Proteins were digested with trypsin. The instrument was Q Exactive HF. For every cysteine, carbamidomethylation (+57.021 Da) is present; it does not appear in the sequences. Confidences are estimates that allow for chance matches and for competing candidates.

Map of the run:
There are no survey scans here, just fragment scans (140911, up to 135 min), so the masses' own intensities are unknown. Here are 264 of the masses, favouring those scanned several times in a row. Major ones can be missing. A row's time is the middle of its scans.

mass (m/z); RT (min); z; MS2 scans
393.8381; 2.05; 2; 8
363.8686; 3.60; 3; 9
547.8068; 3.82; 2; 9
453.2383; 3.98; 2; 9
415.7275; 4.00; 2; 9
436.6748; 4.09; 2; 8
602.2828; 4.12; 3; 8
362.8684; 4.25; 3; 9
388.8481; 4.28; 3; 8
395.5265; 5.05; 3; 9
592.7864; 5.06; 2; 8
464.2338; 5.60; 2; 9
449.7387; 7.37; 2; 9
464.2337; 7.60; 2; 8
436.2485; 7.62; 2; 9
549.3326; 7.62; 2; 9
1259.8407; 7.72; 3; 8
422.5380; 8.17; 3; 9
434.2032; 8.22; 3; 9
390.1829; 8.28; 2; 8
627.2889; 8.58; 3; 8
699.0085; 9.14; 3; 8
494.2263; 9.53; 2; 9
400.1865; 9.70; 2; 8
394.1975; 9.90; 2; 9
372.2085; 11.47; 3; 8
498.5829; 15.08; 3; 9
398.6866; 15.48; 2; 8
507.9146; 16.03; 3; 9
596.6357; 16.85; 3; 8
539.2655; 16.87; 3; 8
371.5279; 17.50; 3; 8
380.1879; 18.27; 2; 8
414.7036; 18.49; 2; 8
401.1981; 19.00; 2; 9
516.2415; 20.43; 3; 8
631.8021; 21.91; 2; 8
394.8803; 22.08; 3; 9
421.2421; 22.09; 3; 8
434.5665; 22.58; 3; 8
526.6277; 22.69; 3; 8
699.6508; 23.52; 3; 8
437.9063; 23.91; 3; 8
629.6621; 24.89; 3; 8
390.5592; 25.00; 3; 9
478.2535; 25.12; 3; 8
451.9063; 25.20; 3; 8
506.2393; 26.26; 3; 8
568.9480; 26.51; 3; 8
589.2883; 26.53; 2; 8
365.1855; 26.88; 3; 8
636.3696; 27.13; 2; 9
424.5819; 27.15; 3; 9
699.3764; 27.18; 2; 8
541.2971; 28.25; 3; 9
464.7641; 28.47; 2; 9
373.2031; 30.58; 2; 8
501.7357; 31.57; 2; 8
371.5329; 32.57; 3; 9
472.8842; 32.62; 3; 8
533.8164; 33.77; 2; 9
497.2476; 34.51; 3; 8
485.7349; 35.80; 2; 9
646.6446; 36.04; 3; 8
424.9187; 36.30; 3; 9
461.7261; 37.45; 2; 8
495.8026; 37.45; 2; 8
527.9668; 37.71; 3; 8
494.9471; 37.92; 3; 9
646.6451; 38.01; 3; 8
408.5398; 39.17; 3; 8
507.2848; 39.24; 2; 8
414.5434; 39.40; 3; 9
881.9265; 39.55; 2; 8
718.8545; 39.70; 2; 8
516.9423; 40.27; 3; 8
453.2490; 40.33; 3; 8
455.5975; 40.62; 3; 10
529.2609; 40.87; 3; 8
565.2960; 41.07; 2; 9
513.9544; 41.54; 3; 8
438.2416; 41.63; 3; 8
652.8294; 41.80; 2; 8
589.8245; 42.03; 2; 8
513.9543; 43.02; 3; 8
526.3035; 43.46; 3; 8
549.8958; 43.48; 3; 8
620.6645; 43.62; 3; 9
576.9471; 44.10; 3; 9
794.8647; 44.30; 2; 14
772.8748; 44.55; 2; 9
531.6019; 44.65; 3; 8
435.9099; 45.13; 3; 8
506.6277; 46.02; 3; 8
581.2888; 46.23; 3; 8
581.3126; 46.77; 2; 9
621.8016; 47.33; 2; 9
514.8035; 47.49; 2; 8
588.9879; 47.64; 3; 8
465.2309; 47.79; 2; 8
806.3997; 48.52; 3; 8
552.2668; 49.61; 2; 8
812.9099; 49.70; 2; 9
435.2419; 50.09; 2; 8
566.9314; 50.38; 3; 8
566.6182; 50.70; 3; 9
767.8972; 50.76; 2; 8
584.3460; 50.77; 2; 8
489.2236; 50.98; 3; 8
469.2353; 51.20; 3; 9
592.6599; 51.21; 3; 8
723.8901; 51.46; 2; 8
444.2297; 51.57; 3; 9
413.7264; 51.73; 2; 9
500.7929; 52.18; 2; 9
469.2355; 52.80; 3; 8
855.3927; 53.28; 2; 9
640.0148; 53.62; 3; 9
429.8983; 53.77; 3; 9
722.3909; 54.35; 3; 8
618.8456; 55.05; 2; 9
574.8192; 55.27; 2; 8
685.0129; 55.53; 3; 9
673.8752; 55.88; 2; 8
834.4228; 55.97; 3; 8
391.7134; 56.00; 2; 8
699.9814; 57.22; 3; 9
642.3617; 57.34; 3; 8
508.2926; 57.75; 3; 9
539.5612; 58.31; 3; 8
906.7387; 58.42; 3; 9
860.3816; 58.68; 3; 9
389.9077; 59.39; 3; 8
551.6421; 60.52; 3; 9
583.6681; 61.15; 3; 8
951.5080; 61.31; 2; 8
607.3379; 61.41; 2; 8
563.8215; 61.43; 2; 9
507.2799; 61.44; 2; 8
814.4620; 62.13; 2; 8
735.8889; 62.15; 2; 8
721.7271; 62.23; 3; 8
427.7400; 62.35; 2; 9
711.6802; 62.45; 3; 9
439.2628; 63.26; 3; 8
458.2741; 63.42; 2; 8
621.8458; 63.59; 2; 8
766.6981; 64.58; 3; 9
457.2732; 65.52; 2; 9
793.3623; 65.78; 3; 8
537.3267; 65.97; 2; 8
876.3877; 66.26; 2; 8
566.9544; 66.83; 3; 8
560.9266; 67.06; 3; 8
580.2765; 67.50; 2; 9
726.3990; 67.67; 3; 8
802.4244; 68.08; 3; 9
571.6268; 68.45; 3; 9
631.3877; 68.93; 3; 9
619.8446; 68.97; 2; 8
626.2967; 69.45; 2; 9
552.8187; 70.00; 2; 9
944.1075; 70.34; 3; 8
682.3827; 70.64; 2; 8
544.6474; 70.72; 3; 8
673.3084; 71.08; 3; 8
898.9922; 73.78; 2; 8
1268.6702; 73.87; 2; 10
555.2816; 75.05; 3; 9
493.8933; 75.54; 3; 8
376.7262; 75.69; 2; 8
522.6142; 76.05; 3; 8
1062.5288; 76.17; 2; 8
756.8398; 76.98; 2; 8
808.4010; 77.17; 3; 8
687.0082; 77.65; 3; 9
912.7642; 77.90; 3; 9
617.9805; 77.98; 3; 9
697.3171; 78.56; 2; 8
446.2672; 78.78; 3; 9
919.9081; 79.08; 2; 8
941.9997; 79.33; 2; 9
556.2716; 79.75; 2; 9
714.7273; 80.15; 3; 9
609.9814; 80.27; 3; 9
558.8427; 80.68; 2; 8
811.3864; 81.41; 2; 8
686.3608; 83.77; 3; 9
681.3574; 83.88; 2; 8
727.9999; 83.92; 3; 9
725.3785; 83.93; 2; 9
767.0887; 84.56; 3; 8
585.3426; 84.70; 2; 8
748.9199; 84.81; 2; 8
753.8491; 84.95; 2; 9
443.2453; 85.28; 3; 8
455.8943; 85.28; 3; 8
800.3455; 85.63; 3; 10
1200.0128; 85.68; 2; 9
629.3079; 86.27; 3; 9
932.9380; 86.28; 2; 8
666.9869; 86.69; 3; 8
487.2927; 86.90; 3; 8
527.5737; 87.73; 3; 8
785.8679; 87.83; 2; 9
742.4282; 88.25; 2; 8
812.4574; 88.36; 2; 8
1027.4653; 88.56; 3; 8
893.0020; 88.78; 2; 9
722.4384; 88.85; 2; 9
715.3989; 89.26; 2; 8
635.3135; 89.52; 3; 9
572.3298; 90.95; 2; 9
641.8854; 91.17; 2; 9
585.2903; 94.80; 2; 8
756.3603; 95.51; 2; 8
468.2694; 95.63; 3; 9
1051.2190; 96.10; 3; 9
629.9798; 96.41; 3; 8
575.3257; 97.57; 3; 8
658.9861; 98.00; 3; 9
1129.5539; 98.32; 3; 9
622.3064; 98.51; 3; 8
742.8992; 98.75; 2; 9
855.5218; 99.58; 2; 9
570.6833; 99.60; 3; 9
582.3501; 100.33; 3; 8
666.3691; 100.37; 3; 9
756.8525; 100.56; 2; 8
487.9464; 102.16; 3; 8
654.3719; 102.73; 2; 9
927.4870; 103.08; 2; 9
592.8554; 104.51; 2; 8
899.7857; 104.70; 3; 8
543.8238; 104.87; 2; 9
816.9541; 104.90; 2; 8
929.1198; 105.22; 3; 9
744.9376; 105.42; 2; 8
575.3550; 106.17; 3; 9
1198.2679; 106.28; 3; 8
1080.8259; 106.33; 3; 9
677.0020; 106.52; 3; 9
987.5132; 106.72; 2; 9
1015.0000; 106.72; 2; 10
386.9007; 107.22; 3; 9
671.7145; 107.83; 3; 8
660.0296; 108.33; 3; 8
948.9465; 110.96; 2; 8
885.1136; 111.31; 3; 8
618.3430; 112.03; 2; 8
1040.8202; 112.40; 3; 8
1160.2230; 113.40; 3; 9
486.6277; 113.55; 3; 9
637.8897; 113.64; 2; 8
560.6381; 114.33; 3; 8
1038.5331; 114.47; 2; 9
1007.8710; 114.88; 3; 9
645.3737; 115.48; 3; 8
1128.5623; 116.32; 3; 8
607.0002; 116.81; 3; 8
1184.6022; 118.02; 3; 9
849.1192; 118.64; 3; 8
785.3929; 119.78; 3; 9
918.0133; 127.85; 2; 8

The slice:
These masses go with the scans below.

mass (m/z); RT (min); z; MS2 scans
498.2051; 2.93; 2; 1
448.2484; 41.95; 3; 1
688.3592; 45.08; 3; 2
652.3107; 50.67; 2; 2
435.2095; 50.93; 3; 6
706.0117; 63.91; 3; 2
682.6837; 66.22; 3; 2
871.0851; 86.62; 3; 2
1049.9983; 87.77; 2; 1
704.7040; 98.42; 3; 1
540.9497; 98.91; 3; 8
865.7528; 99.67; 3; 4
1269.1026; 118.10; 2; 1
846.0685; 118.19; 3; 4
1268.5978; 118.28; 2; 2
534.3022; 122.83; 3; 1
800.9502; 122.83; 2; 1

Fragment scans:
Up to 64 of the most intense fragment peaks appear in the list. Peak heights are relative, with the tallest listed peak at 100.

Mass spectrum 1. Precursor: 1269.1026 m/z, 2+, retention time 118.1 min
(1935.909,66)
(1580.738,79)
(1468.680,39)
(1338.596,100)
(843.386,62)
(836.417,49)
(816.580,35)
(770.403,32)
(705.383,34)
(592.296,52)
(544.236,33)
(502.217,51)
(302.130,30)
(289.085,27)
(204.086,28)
Possible peptides: {"AEVSDVGNAILEGADCVMLSGETAK isolated at M+1": 0.90}
Fragment matches:
592.30 y6
705.38 y7 +L
836.42 y8 +M
1338.60 y13
1580.74 y15 +LE
1935.91 y19
502.22 b5
843.39 b9

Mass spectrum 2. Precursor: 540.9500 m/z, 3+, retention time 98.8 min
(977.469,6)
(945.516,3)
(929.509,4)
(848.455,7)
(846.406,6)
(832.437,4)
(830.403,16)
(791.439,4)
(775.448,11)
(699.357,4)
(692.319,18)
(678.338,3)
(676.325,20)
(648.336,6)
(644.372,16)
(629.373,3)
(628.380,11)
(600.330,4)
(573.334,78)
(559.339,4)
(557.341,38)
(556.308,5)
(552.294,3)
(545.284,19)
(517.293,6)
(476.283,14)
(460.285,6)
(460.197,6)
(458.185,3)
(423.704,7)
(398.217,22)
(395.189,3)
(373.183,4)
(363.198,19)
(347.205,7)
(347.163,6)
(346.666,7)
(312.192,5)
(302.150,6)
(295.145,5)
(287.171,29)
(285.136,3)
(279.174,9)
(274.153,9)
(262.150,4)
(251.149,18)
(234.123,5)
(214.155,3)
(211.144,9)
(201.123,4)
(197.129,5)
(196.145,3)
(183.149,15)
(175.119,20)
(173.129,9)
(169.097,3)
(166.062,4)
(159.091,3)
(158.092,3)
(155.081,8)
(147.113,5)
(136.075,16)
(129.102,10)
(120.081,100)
Possible peptides: unknown

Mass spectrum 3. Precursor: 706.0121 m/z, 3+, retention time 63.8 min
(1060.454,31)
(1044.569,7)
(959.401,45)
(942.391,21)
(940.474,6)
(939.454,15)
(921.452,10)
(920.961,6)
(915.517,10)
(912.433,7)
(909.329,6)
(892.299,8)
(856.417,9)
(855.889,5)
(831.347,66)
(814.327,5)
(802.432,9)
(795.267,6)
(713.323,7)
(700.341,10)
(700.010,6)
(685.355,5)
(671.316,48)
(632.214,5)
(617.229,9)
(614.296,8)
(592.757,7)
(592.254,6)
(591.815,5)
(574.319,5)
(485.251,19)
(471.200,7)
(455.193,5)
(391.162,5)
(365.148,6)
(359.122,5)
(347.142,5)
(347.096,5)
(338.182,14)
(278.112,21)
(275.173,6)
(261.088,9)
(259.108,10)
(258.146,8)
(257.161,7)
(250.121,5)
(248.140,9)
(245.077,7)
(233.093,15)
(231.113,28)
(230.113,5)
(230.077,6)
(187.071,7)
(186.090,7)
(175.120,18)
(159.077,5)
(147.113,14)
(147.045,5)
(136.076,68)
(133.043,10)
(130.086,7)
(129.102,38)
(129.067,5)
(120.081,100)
Possible peptides: {"QFENDLSTHELEVEGIQK": 0.99}
Fragment matches:
147.11 y1 +K
275.17 y2 +Q
574.32 y5 +EGI
802.43 y7 +EV
915.52 y8 +L
1044.57 y9 +E
685.36 y12++ +STH
920.96 y16++
129.10 y1-H2O
130.09 y1-NH3
257.16 y2-H2O
258.15 y2-NH3
259.11 b2-NH3
617.23 b5-NH3
592.25 b10-H2O++
713.32 b12-H2O++
855.89 b15-H2O++
912.43 b16-H2O++
248.14 a2
700.01 p-H2O+++
700.34 p-NH3+++
359.12 internal END
391.16 internal FEN
455.19 internal STHE
120.08 imm. F
592.76 b10-H2O++ M+1

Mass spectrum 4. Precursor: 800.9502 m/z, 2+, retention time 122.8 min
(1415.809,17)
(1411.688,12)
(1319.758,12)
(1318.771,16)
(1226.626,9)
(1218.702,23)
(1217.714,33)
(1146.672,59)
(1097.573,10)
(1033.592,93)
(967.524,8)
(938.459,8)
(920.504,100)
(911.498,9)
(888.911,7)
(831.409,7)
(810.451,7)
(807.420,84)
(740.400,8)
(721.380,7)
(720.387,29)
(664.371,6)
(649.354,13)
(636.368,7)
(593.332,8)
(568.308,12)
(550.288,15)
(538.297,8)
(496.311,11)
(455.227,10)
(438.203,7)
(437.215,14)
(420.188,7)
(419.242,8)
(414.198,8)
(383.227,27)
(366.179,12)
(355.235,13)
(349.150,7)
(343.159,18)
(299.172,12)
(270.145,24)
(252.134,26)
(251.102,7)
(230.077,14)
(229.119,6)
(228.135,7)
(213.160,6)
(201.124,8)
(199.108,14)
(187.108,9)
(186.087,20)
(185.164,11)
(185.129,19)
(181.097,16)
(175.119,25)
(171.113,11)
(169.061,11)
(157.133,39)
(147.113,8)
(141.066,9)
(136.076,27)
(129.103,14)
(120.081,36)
Possible peptides: {"ANPTALLLSAVMMLR": 0.99}
Fragment matches:
175.12 y1 +R
419.24 y3 +ML
550.29 y4 +M
649.35 y5 +V
720.39 y6 +A
807.42 y7 +S
920.50 y8 +L
1033.59 y9 +L
1146.67 y10 +L
1217.71 y11 +A
1415.81 y13 +PT
186.09 b2 +AN
455.23 b5 +PTA
568.31 b6 +L
169.06 b2-NH3
366.18 b4-H2O
437.22 b5-H2O
664.37 b7-NH3
157.13 internal AL-CO
171.11 internal AV
181.10 internal PT-H2O
185.13 internal AL
199.11 internal PT
201.12 internal LS
252.13 internal PTA-H2O
270.15 internal PTA
383.23 internal PTAL
496.31 internal PTALL

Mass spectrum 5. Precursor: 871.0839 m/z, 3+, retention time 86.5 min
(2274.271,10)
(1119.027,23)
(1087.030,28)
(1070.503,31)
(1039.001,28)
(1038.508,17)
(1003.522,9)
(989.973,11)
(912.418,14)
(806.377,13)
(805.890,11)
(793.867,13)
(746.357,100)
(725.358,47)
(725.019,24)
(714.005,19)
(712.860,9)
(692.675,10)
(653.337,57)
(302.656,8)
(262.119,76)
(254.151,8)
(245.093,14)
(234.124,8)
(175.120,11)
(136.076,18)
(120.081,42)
Possible peptides: {"FNLPPGVM[Oxidation]EHFETATRDPSFFR": 0.90}
Fragment matches:
175.12 y1 +R
653.34 y5
805.89 y13++
1070.50 y18++
1119.03 y19++ +P
746.36 y19+++
262.12 b2 +FN
793.87 b14++
1038.51 y18-CH4SO++
1087.03 y19-CH4SO++
245.09 b2-NH3
234.12 a2
254.15 internal PGV
120.08 imm. F
1039.00 y18-CH4SO++ M+1

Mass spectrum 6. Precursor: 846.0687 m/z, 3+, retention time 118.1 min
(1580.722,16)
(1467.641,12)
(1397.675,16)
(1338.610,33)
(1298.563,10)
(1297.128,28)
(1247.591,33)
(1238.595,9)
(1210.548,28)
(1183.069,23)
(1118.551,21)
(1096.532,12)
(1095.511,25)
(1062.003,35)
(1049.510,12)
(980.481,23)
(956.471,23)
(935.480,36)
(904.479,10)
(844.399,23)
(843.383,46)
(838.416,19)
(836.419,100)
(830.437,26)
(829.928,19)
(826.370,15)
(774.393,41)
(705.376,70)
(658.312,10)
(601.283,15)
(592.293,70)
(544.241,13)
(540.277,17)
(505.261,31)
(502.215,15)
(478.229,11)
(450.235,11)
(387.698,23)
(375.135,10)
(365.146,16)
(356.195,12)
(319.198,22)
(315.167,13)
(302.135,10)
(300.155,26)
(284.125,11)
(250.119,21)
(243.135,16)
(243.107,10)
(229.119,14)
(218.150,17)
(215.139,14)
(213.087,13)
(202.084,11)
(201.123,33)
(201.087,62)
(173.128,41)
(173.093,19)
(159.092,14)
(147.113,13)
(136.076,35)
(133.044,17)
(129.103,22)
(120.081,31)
Possible peptides: {"AEVSDVGNAILEGADCVMLSGETAK": 0.99}
Fragment matches:
147.11 y1 +K
218.15 y2 +A
319.20 y3 +T
505.26 y5 +GE
592.29 y6 +S
705.38 y7 +L
836.42 y8 +M
935.48 y9 +V
1095.51 y10 +C
1210.55 y11 +D
1338.61 y13 +GA
1467.64 y14 +E
1580.72 y15 +L
201.09 b2 +AE
300.16 b3 +V
502.22 b5 +SD
601.28 b6 +V
658.31 b7 +G
843.38 b9 +NA
956.47 b10 +I
129.10 y1-H2O
201.12 y2-NH3
838.42 y16-H2O++
1238.60 b13-NH3
173.09 a2
215.14 internal LE-CO
229.12 internal EV
243.11 internal GNA
243.14 internal LE
284.13 internal VSD-H2O
302.14 internal VSD
356.20 internal GNAI
375.14 internal DCV
133.04 imm. C(cam)

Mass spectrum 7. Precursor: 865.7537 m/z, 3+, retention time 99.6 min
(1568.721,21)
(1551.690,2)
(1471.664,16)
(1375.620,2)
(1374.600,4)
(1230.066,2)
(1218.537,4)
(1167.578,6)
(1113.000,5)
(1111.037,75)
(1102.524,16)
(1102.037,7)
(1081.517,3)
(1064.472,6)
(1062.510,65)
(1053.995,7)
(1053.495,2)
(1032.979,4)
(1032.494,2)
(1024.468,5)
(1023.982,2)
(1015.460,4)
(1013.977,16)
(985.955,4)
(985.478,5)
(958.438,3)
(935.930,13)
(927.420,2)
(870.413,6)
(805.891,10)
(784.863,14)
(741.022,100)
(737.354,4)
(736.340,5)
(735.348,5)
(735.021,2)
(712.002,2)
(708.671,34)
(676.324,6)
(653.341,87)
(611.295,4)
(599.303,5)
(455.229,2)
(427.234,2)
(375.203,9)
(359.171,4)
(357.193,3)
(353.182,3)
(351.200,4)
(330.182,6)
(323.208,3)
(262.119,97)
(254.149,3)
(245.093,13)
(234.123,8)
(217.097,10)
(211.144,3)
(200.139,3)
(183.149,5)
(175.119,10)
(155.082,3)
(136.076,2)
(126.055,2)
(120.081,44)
Against scan 5, this peptide measures about 15.99 Da lighter. Recurring here: that scan's b2, y1, y5 and y13++. Moved by the same mass, divided by the ion's charge: that scan's y18++ to 1062.51, y19++ to 1111.04, y19+++ to 741.02.
Possible peptides: {"FNLPPGVMEHFETATRDPSFFR": 0.99}
Fragment matches:
175.12 y1 +R
653.34 y5
599.30 y10++
737.35 y12++ +FE
805.89 y13++ +H
870.41 y14++ +E
935.93 y15++ +M
1013.98 y17++ +GV
1062.51 y18++ +P
1111.04 y19++ +P
741.02 y19+++
1167.58 y20++ +L
262.12 b2 +FN
375.20 b3 +L
985.48 b9
927.42 y15-NH3++
1053.50 y18-H2O++
1054.00 y18-NH3++
1102.04 y19-H2O++
1102.52 y19-NH3++
245.09 b2-NH3
357.19 b3-H2O
455.23 b4-NH3
234.12 a2
155.08 internal PG
183.15 internal LP-CO
211.14 internal LP
254.15 internal PGV
351.20 internal PPGV
120.08 imm. F

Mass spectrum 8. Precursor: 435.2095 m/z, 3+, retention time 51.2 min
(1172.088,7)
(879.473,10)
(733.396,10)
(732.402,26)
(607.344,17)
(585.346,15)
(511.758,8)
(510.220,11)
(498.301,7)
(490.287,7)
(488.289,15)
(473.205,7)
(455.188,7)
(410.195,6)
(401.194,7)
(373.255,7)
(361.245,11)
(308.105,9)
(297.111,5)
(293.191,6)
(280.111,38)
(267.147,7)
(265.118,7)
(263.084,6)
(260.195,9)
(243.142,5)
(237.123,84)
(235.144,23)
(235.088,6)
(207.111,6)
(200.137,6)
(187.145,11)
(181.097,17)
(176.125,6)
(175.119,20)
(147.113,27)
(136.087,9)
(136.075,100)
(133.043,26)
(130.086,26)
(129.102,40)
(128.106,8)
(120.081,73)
Possible peptides: {"TYCFFSHTIK": 0.99}
Fragment matches:
147.11 y1 +K
260.20 y2 +I
361.25 y3 +T
498.30 y4 +H
732.40 y6 +FS
879.47 y7 +F
265.12 b2 +TY
129.10 y1-H2O
130.09 y1-NH3
237.12 a2
280.11 internal CF-CO
308.11 internal CF
120.08 imm. F
133.04 imm. C(cam)
136.08 imm. Y

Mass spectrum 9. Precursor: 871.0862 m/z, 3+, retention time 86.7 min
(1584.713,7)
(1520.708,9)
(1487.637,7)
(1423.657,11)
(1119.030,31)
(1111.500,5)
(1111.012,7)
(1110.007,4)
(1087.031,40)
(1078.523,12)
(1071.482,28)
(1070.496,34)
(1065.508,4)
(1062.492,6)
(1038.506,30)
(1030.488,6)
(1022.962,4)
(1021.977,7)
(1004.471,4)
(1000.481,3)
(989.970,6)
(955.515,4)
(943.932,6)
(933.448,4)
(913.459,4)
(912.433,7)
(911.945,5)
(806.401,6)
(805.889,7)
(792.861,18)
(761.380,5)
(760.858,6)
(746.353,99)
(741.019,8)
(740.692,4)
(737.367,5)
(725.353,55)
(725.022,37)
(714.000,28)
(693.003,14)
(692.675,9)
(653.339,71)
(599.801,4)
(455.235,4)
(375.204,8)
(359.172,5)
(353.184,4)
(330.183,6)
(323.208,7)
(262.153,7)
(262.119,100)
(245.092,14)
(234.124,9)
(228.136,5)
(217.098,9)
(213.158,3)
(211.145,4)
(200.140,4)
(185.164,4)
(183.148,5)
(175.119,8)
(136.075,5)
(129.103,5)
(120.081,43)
Same precursor as scan 5 and at about the same time. Recurring here: that scan's b2, y1, y5, y13++, y18++, y19++ and y19+++.
Possible peptides: {"FNLPPGVM[Oxidation]EHFETATRDPSFFR": 0.90}
Fragment matches:
175.12 y1 +R
653.34 y5
737.37 y12++
805.89 y13++ +H
943.93 y15++ +M[Oxidation]E
1021.98 y17++ +GV
1070.50 y18++ +P
1119.03 y19++ +P
746.35 y19+++
262.12 b2 +FN
375.20 b3 +L
989.97 y17-CH4SO++
1038.51 y18-CH4SO++
1087.03 y19-CH4SO++
245.09 b2-NH3
455.24 b4-NH3
234.12 a2
120.08 imm. F

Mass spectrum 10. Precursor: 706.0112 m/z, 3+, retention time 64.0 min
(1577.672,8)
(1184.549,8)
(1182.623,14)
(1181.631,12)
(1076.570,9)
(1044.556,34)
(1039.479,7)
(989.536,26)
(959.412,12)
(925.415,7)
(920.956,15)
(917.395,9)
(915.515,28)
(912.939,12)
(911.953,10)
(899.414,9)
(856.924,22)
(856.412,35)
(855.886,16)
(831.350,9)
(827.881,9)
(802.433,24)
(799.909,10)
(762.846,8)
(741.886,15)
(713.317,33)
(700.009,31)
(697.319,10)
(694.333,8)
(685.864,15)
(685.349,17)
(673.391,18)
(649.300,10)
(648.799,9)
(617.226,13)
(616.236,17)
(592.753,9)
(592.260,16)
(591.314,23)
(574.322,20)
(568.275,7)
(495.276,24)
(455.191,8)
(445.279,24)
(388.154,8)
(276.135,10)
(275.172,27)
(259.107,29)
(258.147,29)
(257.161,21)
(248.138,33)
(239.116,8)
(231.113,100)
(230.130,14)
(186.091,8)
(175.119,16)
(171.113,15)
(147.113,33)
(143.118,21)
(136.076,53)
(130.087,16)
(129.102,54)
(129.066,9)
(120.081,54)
The same precursor as scan 3 and at about the same time. The peaks in common include scan 3's y1, y2, y5, y7, y8, y9, y12++ and y16++.
Possible peptides: {"QFENDLSTHELEVEGIQK": 0.99}
Fragment matches:
147.11 y1 +K
275.17 y2 +Q
445.28 y4 +GI
574.32 y5 +E
673.39 y6 +V
802.43 y7 +E
915.52 y8 +L
1044.56 y9 +E
1181.63 y10 +H
591.31 y10++
685.35 y12++ +ST
741.89 y13++ +L
920.96 y16++ +END
276.14 b2 +QF
129.10 y1-H2O
130.09 y1-NH3
257.16 y2-H2O
258.15 y2-NH3
911.95 y16-H2O++
259.11 b2-NH3
388.15 b3-NH3
616.24 b5-H2O
617.23 b5-NH3
917.40 b8-H2O
592.26 b10-H2O++
592.75 b10-NH3++
648.80 b11-H2O++
649.30 b11-NH3++
713.32 b12-H2O++
762.85 b13-H2O++
855.89 b15-H2O++
248.14 a2
700.01 p-H2O+++
143.12 internal GI-CO
171.11 internal GI
239.12 internal TH
455.19 internal STHE
120.08 imm. F

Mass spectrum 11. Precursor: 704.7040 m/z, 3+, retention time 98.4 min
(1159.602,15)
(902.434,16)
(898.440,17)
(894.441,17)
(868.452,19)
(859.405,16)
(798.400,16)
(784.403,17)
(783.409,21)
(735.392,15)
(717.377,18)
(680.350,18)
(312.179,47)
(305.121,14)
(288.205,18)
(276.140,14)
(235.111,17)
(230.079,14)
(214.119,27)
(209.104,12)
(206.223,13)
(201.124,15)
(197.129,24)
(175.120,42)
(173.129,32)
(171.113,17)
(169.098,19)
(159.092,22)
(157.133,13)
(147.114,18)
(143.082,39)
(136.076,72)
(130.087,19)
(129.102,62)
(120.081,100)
Possible peptides: not identified

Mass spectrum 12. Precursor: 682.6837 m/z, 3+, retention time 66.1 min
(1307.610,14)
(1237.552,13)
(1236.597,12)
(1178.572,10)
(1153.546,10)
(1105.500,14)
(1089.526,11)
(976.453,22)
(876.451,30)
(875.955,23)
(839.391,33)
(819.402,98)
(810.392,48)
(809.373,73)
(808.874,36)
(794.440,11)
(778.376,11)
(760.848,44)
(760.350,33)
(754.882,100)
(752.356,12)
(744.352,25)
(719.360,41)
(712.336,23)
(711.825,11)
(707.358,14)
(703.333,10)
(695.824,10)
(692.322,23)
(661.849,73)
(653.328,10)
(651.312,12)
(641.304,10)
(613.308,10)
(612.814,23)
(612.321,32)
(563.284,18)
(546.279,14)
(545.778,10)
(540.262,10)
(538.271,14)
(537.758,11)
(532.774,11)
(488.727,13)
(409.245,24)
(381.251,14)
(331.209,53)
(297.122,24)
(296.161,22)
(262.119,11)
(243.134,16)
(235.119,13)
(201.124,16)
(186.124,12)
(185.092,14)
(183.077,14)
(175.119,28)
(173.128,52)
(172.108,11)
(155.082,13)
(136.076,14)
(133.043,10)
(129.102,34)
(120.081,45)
Possible peptides: {"[Gln->pyro-Glu]-QALLEADVGAHQDRIDGVR": 0.99}
Fragment matches:
175.12 y1 +R
331.21 y3 +GV
612.32 y11++
661.85 y12++ +V
719.36 y13++ +D
754.88 y14++ +A
819.40 y15++ +E
183.08 b2 +[Gln->pyro-Glu]-QA
296.16 b3 +L
409.25 b4 +L
810.39 y15-H2O++
155.08 a2
381.25 a4

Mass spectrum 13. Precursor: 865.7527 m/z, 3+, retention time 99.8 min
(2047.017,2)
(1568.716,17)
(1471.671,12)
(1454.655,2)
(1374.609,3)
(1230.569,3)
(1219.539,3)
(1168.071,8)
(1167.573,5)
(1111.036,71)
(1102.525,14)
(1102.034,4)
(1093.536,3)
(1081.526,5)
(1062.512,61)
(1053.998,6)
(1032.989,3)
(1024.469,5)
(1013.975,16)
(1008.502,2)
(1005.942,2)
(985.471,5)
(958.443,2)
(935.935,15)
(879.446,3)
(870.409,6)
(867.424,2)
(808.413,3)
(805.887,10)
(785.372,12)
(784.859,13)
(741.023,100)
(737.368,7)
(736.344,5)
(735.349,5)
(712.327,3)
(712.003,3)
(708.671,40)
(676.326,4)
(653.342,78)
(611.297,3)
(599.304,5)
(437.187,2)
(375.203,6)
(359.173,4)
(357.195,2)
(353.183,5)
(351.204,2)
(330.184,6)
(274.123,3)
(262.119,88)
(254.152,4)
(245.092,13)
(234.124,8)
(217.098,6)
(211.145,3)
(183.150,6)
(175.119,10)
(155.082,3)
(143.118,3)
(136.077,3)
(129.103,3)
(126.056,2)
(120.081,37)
Same precursor as scan 7 and at about the same time. Shared peaks include scan 7's y13++, y14++, y15++, y17++, y18++, y19++, y19+++ and y20++.
Possible peptides: {"FNLPPGVMEHFETATRDPSFFR": 0.99}
Fragment matches:
175.12 y1 +R
653.34 y5
599.30 y10++
737.37 y12++ +FE
805.89 y13++ +H
870.41 y14++ +E
935.94 y15++ +M
1013.98 y17++ +GV
1062.51 y18++ +P
1111.04 y19++ +P
741.02 y19+++
1167.57 y20++ +L
262.12 b2 +FN
375.20 b3 +L
985.47 b9
1008.50 y8-NH3
1054.00 y18-NH3++
1102.03 y19-H2O++
1102.53 y19-NH3++
245.09 b2-NH3
357.20 b3-H2O
234.12 a2
155.08 internal PG
183.15 internal LP-CO
211.15 internal LP
254.15 internal PGV
351.20 internal PPGV
120.08 imm. F
1168.07 y20++ M+1

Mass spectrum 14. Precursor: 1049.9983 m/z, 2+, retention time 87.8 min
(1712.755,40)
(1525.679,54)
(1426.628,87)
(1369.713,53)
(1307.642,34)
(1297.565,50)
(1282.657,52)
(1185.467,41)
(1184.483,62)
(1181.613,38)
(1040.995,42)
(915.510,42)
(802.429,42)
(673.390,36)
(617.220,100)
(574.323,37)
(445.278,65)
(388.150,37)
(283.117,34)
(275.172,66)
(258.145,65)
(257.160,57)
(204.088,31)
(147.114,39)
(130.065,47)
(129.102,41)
Relative to scan 10, this peptide measures about 17.03 Da lighter. Shared peaks include scan 10's y1, y2, y4, y5, y6, y7, y8 and y10.
Possible peptides: {"[Gln->pyro-Glu]-QFENDLSTHELEVEGIQK": 0.99}
Fragment matches:
147.11 y1 +K
275.17 y2 +Q
445.28 y4 +GI
574.32 y5 +E
673.39 y6 +V
802.43 y7 +E
915.51 y8 +L
1181.61 y10 +HE
1282.66 y11 +T
1369.71 y12 +S
388.15 b3 +[Gln->pyro-Glu]-QFE
617.22 b5 +ND
1184.48 b10
1297.57 b11 +L
1426.63 b12 +E
1525.68 b13 +V
129.10 y1-H2O
257.16 y2-H2O
258.15 y2-NH3
1041.00 p-H2O++

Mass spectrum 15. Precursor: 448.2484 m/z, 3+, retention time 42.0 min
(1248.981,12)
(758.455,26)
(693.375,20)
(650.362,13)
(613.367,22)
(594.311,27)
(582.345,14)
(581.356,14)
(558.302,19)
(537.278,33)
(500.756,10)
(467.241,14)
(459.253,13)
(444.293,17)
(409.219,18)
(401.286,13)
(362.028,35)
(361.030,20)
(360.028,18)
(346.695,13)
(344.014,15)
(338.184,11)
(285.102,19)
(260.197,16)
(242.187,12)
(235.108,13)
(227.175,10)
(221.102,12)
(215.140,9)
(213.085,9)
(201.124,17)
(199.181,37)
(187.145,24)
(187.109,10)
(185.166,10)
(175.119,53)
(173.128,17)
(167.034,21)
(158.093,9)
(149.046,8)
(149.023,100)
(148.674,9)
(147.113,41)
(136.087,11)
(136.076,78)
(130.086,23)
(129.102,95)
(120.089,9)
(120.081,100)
Possible peptides: {"M[Oxidation]HPIVVIQAYR": 0.98}
Fragment matches:
175.12 y1 +R
338.18 y2 +Y
409.22 y3 +A
537.28 y4 +Q
650.36 y5 +I
285.10 b2 +M[Oxidation]H
594.31 b5 +PIV
693.38 b6 +V
158.09 y1-NH3
221.10 b2-CH4SO
459.25 b8-NH3++
136.08 imm. Y

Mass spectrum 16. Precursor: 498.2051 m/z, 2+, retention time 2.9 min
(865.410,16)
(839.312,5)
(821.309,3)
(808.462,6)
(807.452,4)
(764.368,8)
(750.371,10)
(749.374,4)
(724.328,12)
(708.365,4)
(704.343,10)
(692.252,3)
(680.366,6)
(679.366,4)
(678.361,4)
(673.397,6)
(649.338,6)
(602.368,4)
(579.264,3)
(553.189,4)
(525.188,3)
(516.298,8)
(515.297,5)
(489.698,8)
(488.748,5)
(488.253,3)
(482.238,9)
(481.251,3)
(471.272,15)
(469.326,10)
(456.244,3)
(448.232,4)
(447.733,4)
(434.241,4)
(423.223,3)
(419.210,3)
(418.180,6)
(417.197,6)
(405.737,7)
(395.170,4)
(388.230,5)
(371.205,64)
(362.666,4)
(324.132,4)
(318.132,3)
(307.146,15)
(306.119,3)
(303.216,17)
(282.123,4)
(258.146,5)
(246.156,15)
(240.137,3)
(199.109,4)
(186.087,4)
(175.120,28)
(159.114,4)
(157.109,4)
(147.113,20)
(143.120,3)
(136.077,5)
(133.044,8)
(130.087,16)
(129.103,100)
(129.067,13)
Possible peptides: {"RCDEMER": 0.90}
Fragment matches:
175.12 y1 +R
839.31 y6
692.25 b5
157.11 y1-H2O
417.20 y3-H2O
418.18 y3-NH3
489.70 p-NH3++
133.04 imm. C(cam)

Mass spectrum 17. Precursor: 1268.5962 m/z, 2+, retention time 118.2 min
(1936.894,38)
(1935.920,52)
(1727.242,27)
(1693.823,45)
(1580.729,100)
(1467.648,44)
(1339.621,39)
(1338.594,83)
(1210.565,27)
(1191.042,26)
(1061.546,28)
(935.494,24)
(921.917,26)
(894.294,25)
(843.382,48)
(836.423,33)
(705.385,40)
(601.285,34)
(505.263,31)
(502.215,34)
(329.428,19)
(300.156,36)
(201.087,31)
The same neutral mass as scan 6, in a different charge state and at about the same time. Recurring here: scan 6's y5, y7, y8, y9, y11, y13, y14 and y15.
Possible peptides: {"AEVSDVGNAILEGADCVMLSGETAK": 0.99}
Fragment matches:
505.26 y5
705.39 y7 +LS
836.42 y8 +M
935.49 y9 +V
1210.57 y11 +DC
1338.59 y13 +GA
1467.65 y14 +E
1580.73 y15 +L
1693.82 y16 +I
1935.92 y19 +GNA
201.09 b2 +AE
300.16 b3 +V
502.22 b5 +SD
601.29 b6 +V
843.38 b9 +GNA

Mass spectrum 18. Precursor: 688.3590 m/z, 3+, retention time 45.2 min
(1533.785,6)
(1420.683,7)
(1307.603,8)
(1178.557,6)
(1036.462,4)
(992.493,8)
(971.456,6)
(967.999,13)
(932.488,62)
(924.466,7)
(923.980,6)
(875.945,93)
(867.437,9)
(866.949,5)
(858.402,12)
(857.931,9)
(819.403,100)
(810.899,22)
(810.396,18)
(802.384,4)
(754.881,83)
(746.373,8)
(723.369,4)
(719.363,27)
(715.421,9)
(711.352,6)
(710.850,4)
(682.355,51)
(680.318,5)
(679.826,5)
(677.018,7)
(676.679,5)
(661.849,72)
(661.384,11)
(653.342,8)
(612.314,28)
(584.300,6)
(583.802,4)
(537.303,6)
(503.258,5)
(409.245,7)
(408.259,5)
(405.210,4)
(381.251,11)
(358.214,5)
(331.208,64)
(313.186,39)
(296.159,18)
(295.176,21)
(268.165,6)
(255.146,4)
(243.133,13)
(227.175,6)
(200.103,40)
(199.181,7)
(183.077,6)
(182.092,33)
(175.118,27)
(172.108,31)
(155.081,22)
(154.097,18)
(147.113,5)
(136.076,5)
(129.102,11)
Against scan 12, this peptide measures about 17.03 Da heavier. Shared peaks include scan 12's y1, y3, y11++, y12++, y13++, y14++ and y15++. Moved by the same mass: scan 12's b2 to 200.10, b3 to 313.19.
Possible peptides: {"QALLEADVGAHQDRIDGVR": 0.99}
Fragment matches:
175.12 y1 +R
331.21 y3 +GV
715.42 y6 +RID
358.21 y6++
583.80 y10++
612.31 y11++ +G
661.85 y12++ +V
719.36 y13++ +D
754.88 y14++ +A
819.40 y15++ +E
875.95 y16++ +L
584.30 y16+++
932.49 y17++ +L
968.00 y18++ +A
200.10 b2 +QA
313.19 b3 +L
653.34 y12-NH3++
1420.68 y13-NH3
710.85 y13-NH3++
746.37 y14-NH3++
810.40 y15-H2O++
867.44 y16-NH3++
923.98 y17-NH3++
182.09 b2-H2O
183.08 b2-NH3
295.18 b3-H2O
296.16 b3-NH3
408.26 b4-H2O
409.25 b4-NH3
537.30 b5-H2O
723.37 b7-H2O
857.93 b16-H2O++
172.11 a2
682.36 p-H2O+++
199.18 internal LL-CO
227.18 internal LL
243.13 internal LE
711.35 y13-NH3++ M+1
810.90 y15-H2O++ M+1

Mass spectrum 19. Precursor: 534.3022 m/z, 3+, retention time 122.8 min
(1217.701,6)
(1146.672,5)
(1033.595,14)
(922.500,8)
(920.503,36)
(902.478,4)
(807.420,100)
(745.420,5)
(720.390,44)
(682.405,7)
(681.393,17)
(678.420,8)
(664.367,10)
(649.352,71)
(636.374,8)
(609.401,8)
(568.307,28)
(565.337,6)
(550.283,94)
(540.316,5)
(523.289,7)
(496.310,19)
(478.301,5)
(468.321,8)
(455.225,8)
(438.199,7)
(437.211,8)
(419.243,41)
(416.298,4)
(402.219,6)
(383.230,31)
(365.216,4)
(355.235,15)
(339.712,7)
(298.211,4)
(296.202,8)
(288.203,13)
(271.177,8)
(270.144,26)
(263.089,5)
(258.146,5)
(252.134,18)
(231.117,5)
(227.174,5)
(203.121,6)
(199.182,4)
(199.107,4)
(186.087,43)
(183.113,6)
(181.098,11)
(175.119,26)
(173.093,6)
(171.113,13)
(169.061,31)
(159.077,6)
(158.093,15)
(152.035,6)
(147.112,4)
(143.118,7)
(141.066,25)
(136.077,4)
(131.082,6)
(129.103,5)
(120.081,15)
Same neutral mass as scan 4, at another charge and at about the same time. Shared peaks include that scan's y4, y5, y6, y7, y8, y9, y10 and y11.
Possible peptides: {"ANPTALLLSAVMMLR": 0.99}
Fragment matches:
175.12 y1 +R
288.20 y2 +L
419.24 y3 +M
550.28 y4 +M
649.35 y5 +V
720.39 y6 +A
807.42 y7 +S
920.50 y8 +L
1033.60 y9 +L
1146.67 y10 +L
1217.70 y11 +A
186.09 b2 +AN
455.23 b5 +PTA
568.31 b6 +L
681.39 b7 +L
271.18 y2-NH3
402.22 y3-NH3
169.06 b2-NH3
437.21 b5-H2O
438.20 b5-NH3
664.37 b7-NH3
158.09 a2
540.32 a6
131.08 internal SA-CO
141.07 internal SA-H2O
143.12 internal AV-CO
159.08 internal SA
171.11 internal AV
173.09 internal TA
181.10 internal PT-H2O
199.11 internal PT
199.18 internal LL-CO
203.12 internal VM-CO
227.17 internal LL
231.12 internal VM
252.13 internal PTA-H2O
258.15 internal SAV
263.09 internal MM
270.14 internal PTA
298.21 internal ALL
383.23 internal PTAL
496.31 internal PTALL
609.40 internal PTALLL

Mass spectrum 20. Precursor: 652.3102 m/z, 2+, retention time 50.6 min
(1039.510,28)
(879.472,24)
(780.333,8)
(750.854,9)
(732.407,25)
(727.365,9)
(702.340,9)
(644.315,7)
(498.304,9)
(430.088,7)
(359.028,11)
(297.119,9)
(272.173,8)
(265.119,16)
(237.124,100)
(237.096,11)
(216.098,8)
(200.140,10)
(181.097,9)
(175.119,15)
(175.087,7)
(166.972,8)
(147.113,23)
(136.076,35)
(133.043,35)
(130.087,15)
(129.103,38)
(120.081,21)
Same neutral mass as scan 8, at another charge. Recurring here: scan 8's b2, y1, y4, y6 and y7.
Possible peptides: {"TYCFFSHTIK": 0.99}
Fragment matches:
147.11 y1 +K
498.30 y4 +HTI
732.41 y6 +FS
879.47 y7 +F
1039.51 y8 +C
265.12 b2 +TY
129.10 y1-H2O
130.09 y1-NH3
237.12 a2
120.08 imm. F
133.04 imm. C(cam)
136.08 imm. Y

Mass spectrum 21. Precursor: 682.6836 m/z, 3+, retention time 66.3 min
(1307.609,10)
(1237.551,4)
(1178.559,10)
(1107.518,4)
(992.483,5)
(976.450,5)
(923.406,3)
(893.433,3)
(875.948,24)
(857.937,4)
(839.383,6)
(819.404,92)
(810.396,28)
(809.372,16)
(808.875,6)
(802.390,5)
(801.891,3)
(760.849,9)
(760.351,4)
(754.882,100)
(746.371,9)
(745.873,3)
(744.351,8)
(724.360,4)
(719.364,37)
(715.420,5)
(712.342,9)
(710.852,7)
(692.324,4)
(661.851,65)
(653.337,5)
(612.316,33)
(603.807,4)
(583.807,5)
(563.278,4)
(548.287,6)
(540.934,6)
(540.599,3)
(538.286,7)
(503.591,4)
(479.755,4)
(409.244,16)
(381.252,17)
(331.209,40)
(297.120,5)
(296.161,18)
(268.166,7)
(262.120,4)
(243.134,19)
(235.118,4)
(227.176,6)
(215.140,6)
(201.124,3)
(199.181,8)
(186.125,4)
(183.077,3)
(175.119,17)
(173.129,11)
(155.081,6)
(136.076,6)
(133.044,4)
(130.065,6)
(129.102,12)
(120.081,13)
The same precursor as scan 12 and at about the same time. Recurring here: that scan's b4, y1, y3, y11++, y12++, y13++, y14++ and y15++.
Possible peptides: {"[Gln->pyro-Glu]-QALLEADVGAHQDRIDGVR": 0.99}
Fragment matches:
175.12 y1 +R
331.21 y3 +GV
715.42 y6 +RID
479.76 y8++ +QD
548.29 y9++ +H
583.81 y10++ +A
612.32 y11++ +G
661.85 y12++ +V
719.36 y13++ +D
754.88 y14++ +A
819.40 y15++ +E
875.95 y16++ +L
183.08 b2 +[Gln->pyro-Glu]-QA
296.16 b3 +L
409.24 b4 +L
538.29 b5 +E
603.81 y11-NH3++
653.34 y12-NH3++
710.85 y13-NH3++
745.87 y14-H2O++
746.37 y14-NH3++
810.40 y15-H2O++
155.08 a2
268.17 a3
381.25 a4
199.18 internal LL-CO
215.14 internal LE-CO
227.18 internal LL
243.13 internal LE

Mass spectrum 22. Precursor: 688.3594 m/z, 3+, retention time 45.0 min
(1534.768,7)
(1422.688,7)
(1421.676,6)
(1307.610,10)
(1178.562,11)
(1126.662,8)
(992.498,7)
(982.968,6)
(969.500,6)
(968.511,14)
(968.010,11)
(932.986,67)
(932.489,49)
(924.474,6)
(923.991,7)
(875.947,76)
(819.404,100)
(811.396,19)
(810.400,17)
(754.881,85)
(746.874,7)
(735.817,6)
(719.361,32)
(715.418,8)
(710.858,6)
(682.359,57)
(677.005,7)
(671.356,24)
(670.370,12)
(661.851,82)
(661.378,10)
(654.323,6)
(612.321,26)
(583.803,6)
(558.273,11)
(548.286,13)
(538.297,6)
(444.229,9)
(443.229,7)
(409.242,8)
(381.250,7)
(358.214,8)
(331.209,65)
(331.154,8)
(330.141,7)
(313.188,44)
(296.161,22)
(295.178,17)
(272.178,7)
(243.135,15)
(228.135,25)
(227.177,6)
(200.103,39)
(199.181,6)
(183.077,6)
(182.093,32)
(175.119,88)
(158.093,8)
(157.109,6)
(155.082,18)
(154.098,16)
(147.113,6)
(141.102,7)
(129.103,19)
The same precursor as scan 18 and at about the same time. Recurring here: that scan's y11++, y12++, y13++, y14++, y15++, y16++, y17++ and y18++.
Possible peptides: {"QALLEADVGAHQDRIDGVR": 0.99}
Fragment matches:
175.12 y1 +R
331.21 y3 +GV
715.42 y6 +RID
358.21 y6++
548.29 y9++ +HQD
583.80 y10++ +A
612.32 y11++ +G
661.85 y12++ +V
719.36 y13++ +D
754.88 y14++ +A
819.40 y15++ +E
875.95 y16++ +L
932.49 y17++ +L
968.01 y18++ +A
200.10 b2 +QA
313.19 b3 +L
968.51 b10
157.11 y1-H2O
158.09 y1-NH3
710.86 y13-NH3++
810.40 y15-H2O++
182.09 b2-H2O
183.08 b2-NH3
295.18 b3-H2O
296.16 b3-NH3
409.24 b4-NH3
682.36 p-H2O+++
199.18 internal LL-CO
227.18 internal LL
228.14 internal VGA
243.14 internal LE
932.99 y17++ M+1

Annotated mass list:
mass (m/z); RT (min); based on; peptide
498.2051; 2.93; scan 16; RCDEMER
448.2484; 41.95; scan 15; M[Oxidation]HPIVVIQAYR
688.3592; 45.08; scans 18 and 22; QALLEADVGAHQDRIDGVR
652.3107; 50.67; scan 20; TYCFFSHTIK
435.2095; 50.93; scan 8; TYCFFSHTIK
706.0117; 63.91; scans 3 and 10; QFENDLSTHELEVEGIQK
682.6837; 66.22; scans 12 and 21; [Gln->pyro-Glu]-QALLEADVGAHQDRIDGVR
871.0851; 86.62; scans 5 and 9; FNLPPGVM[Oxidation]EHFETATRDPSFFR
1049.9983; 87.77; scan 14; [Gln->pyro-Glu]-QFENDLSTHELEVEGIQK
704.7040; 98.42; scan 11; unknown
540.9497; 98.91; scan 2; unknown
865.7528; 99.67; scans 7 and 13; FNLPPGVMEHFETATRDPSFFR
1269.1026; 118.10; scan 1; AEVSDVGNAILEGADCVMLSGETAK isolated at M+1
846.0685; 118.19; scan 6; AEVSDVGNAILEGADCVMLSGETAK
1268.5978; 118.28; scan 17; AEVSDVGNAILEGADCVMLSGETAK
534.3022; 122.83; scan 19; ANPTALLLSAVMMLR
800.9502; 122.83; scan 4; ANPTALLLSAVMMLR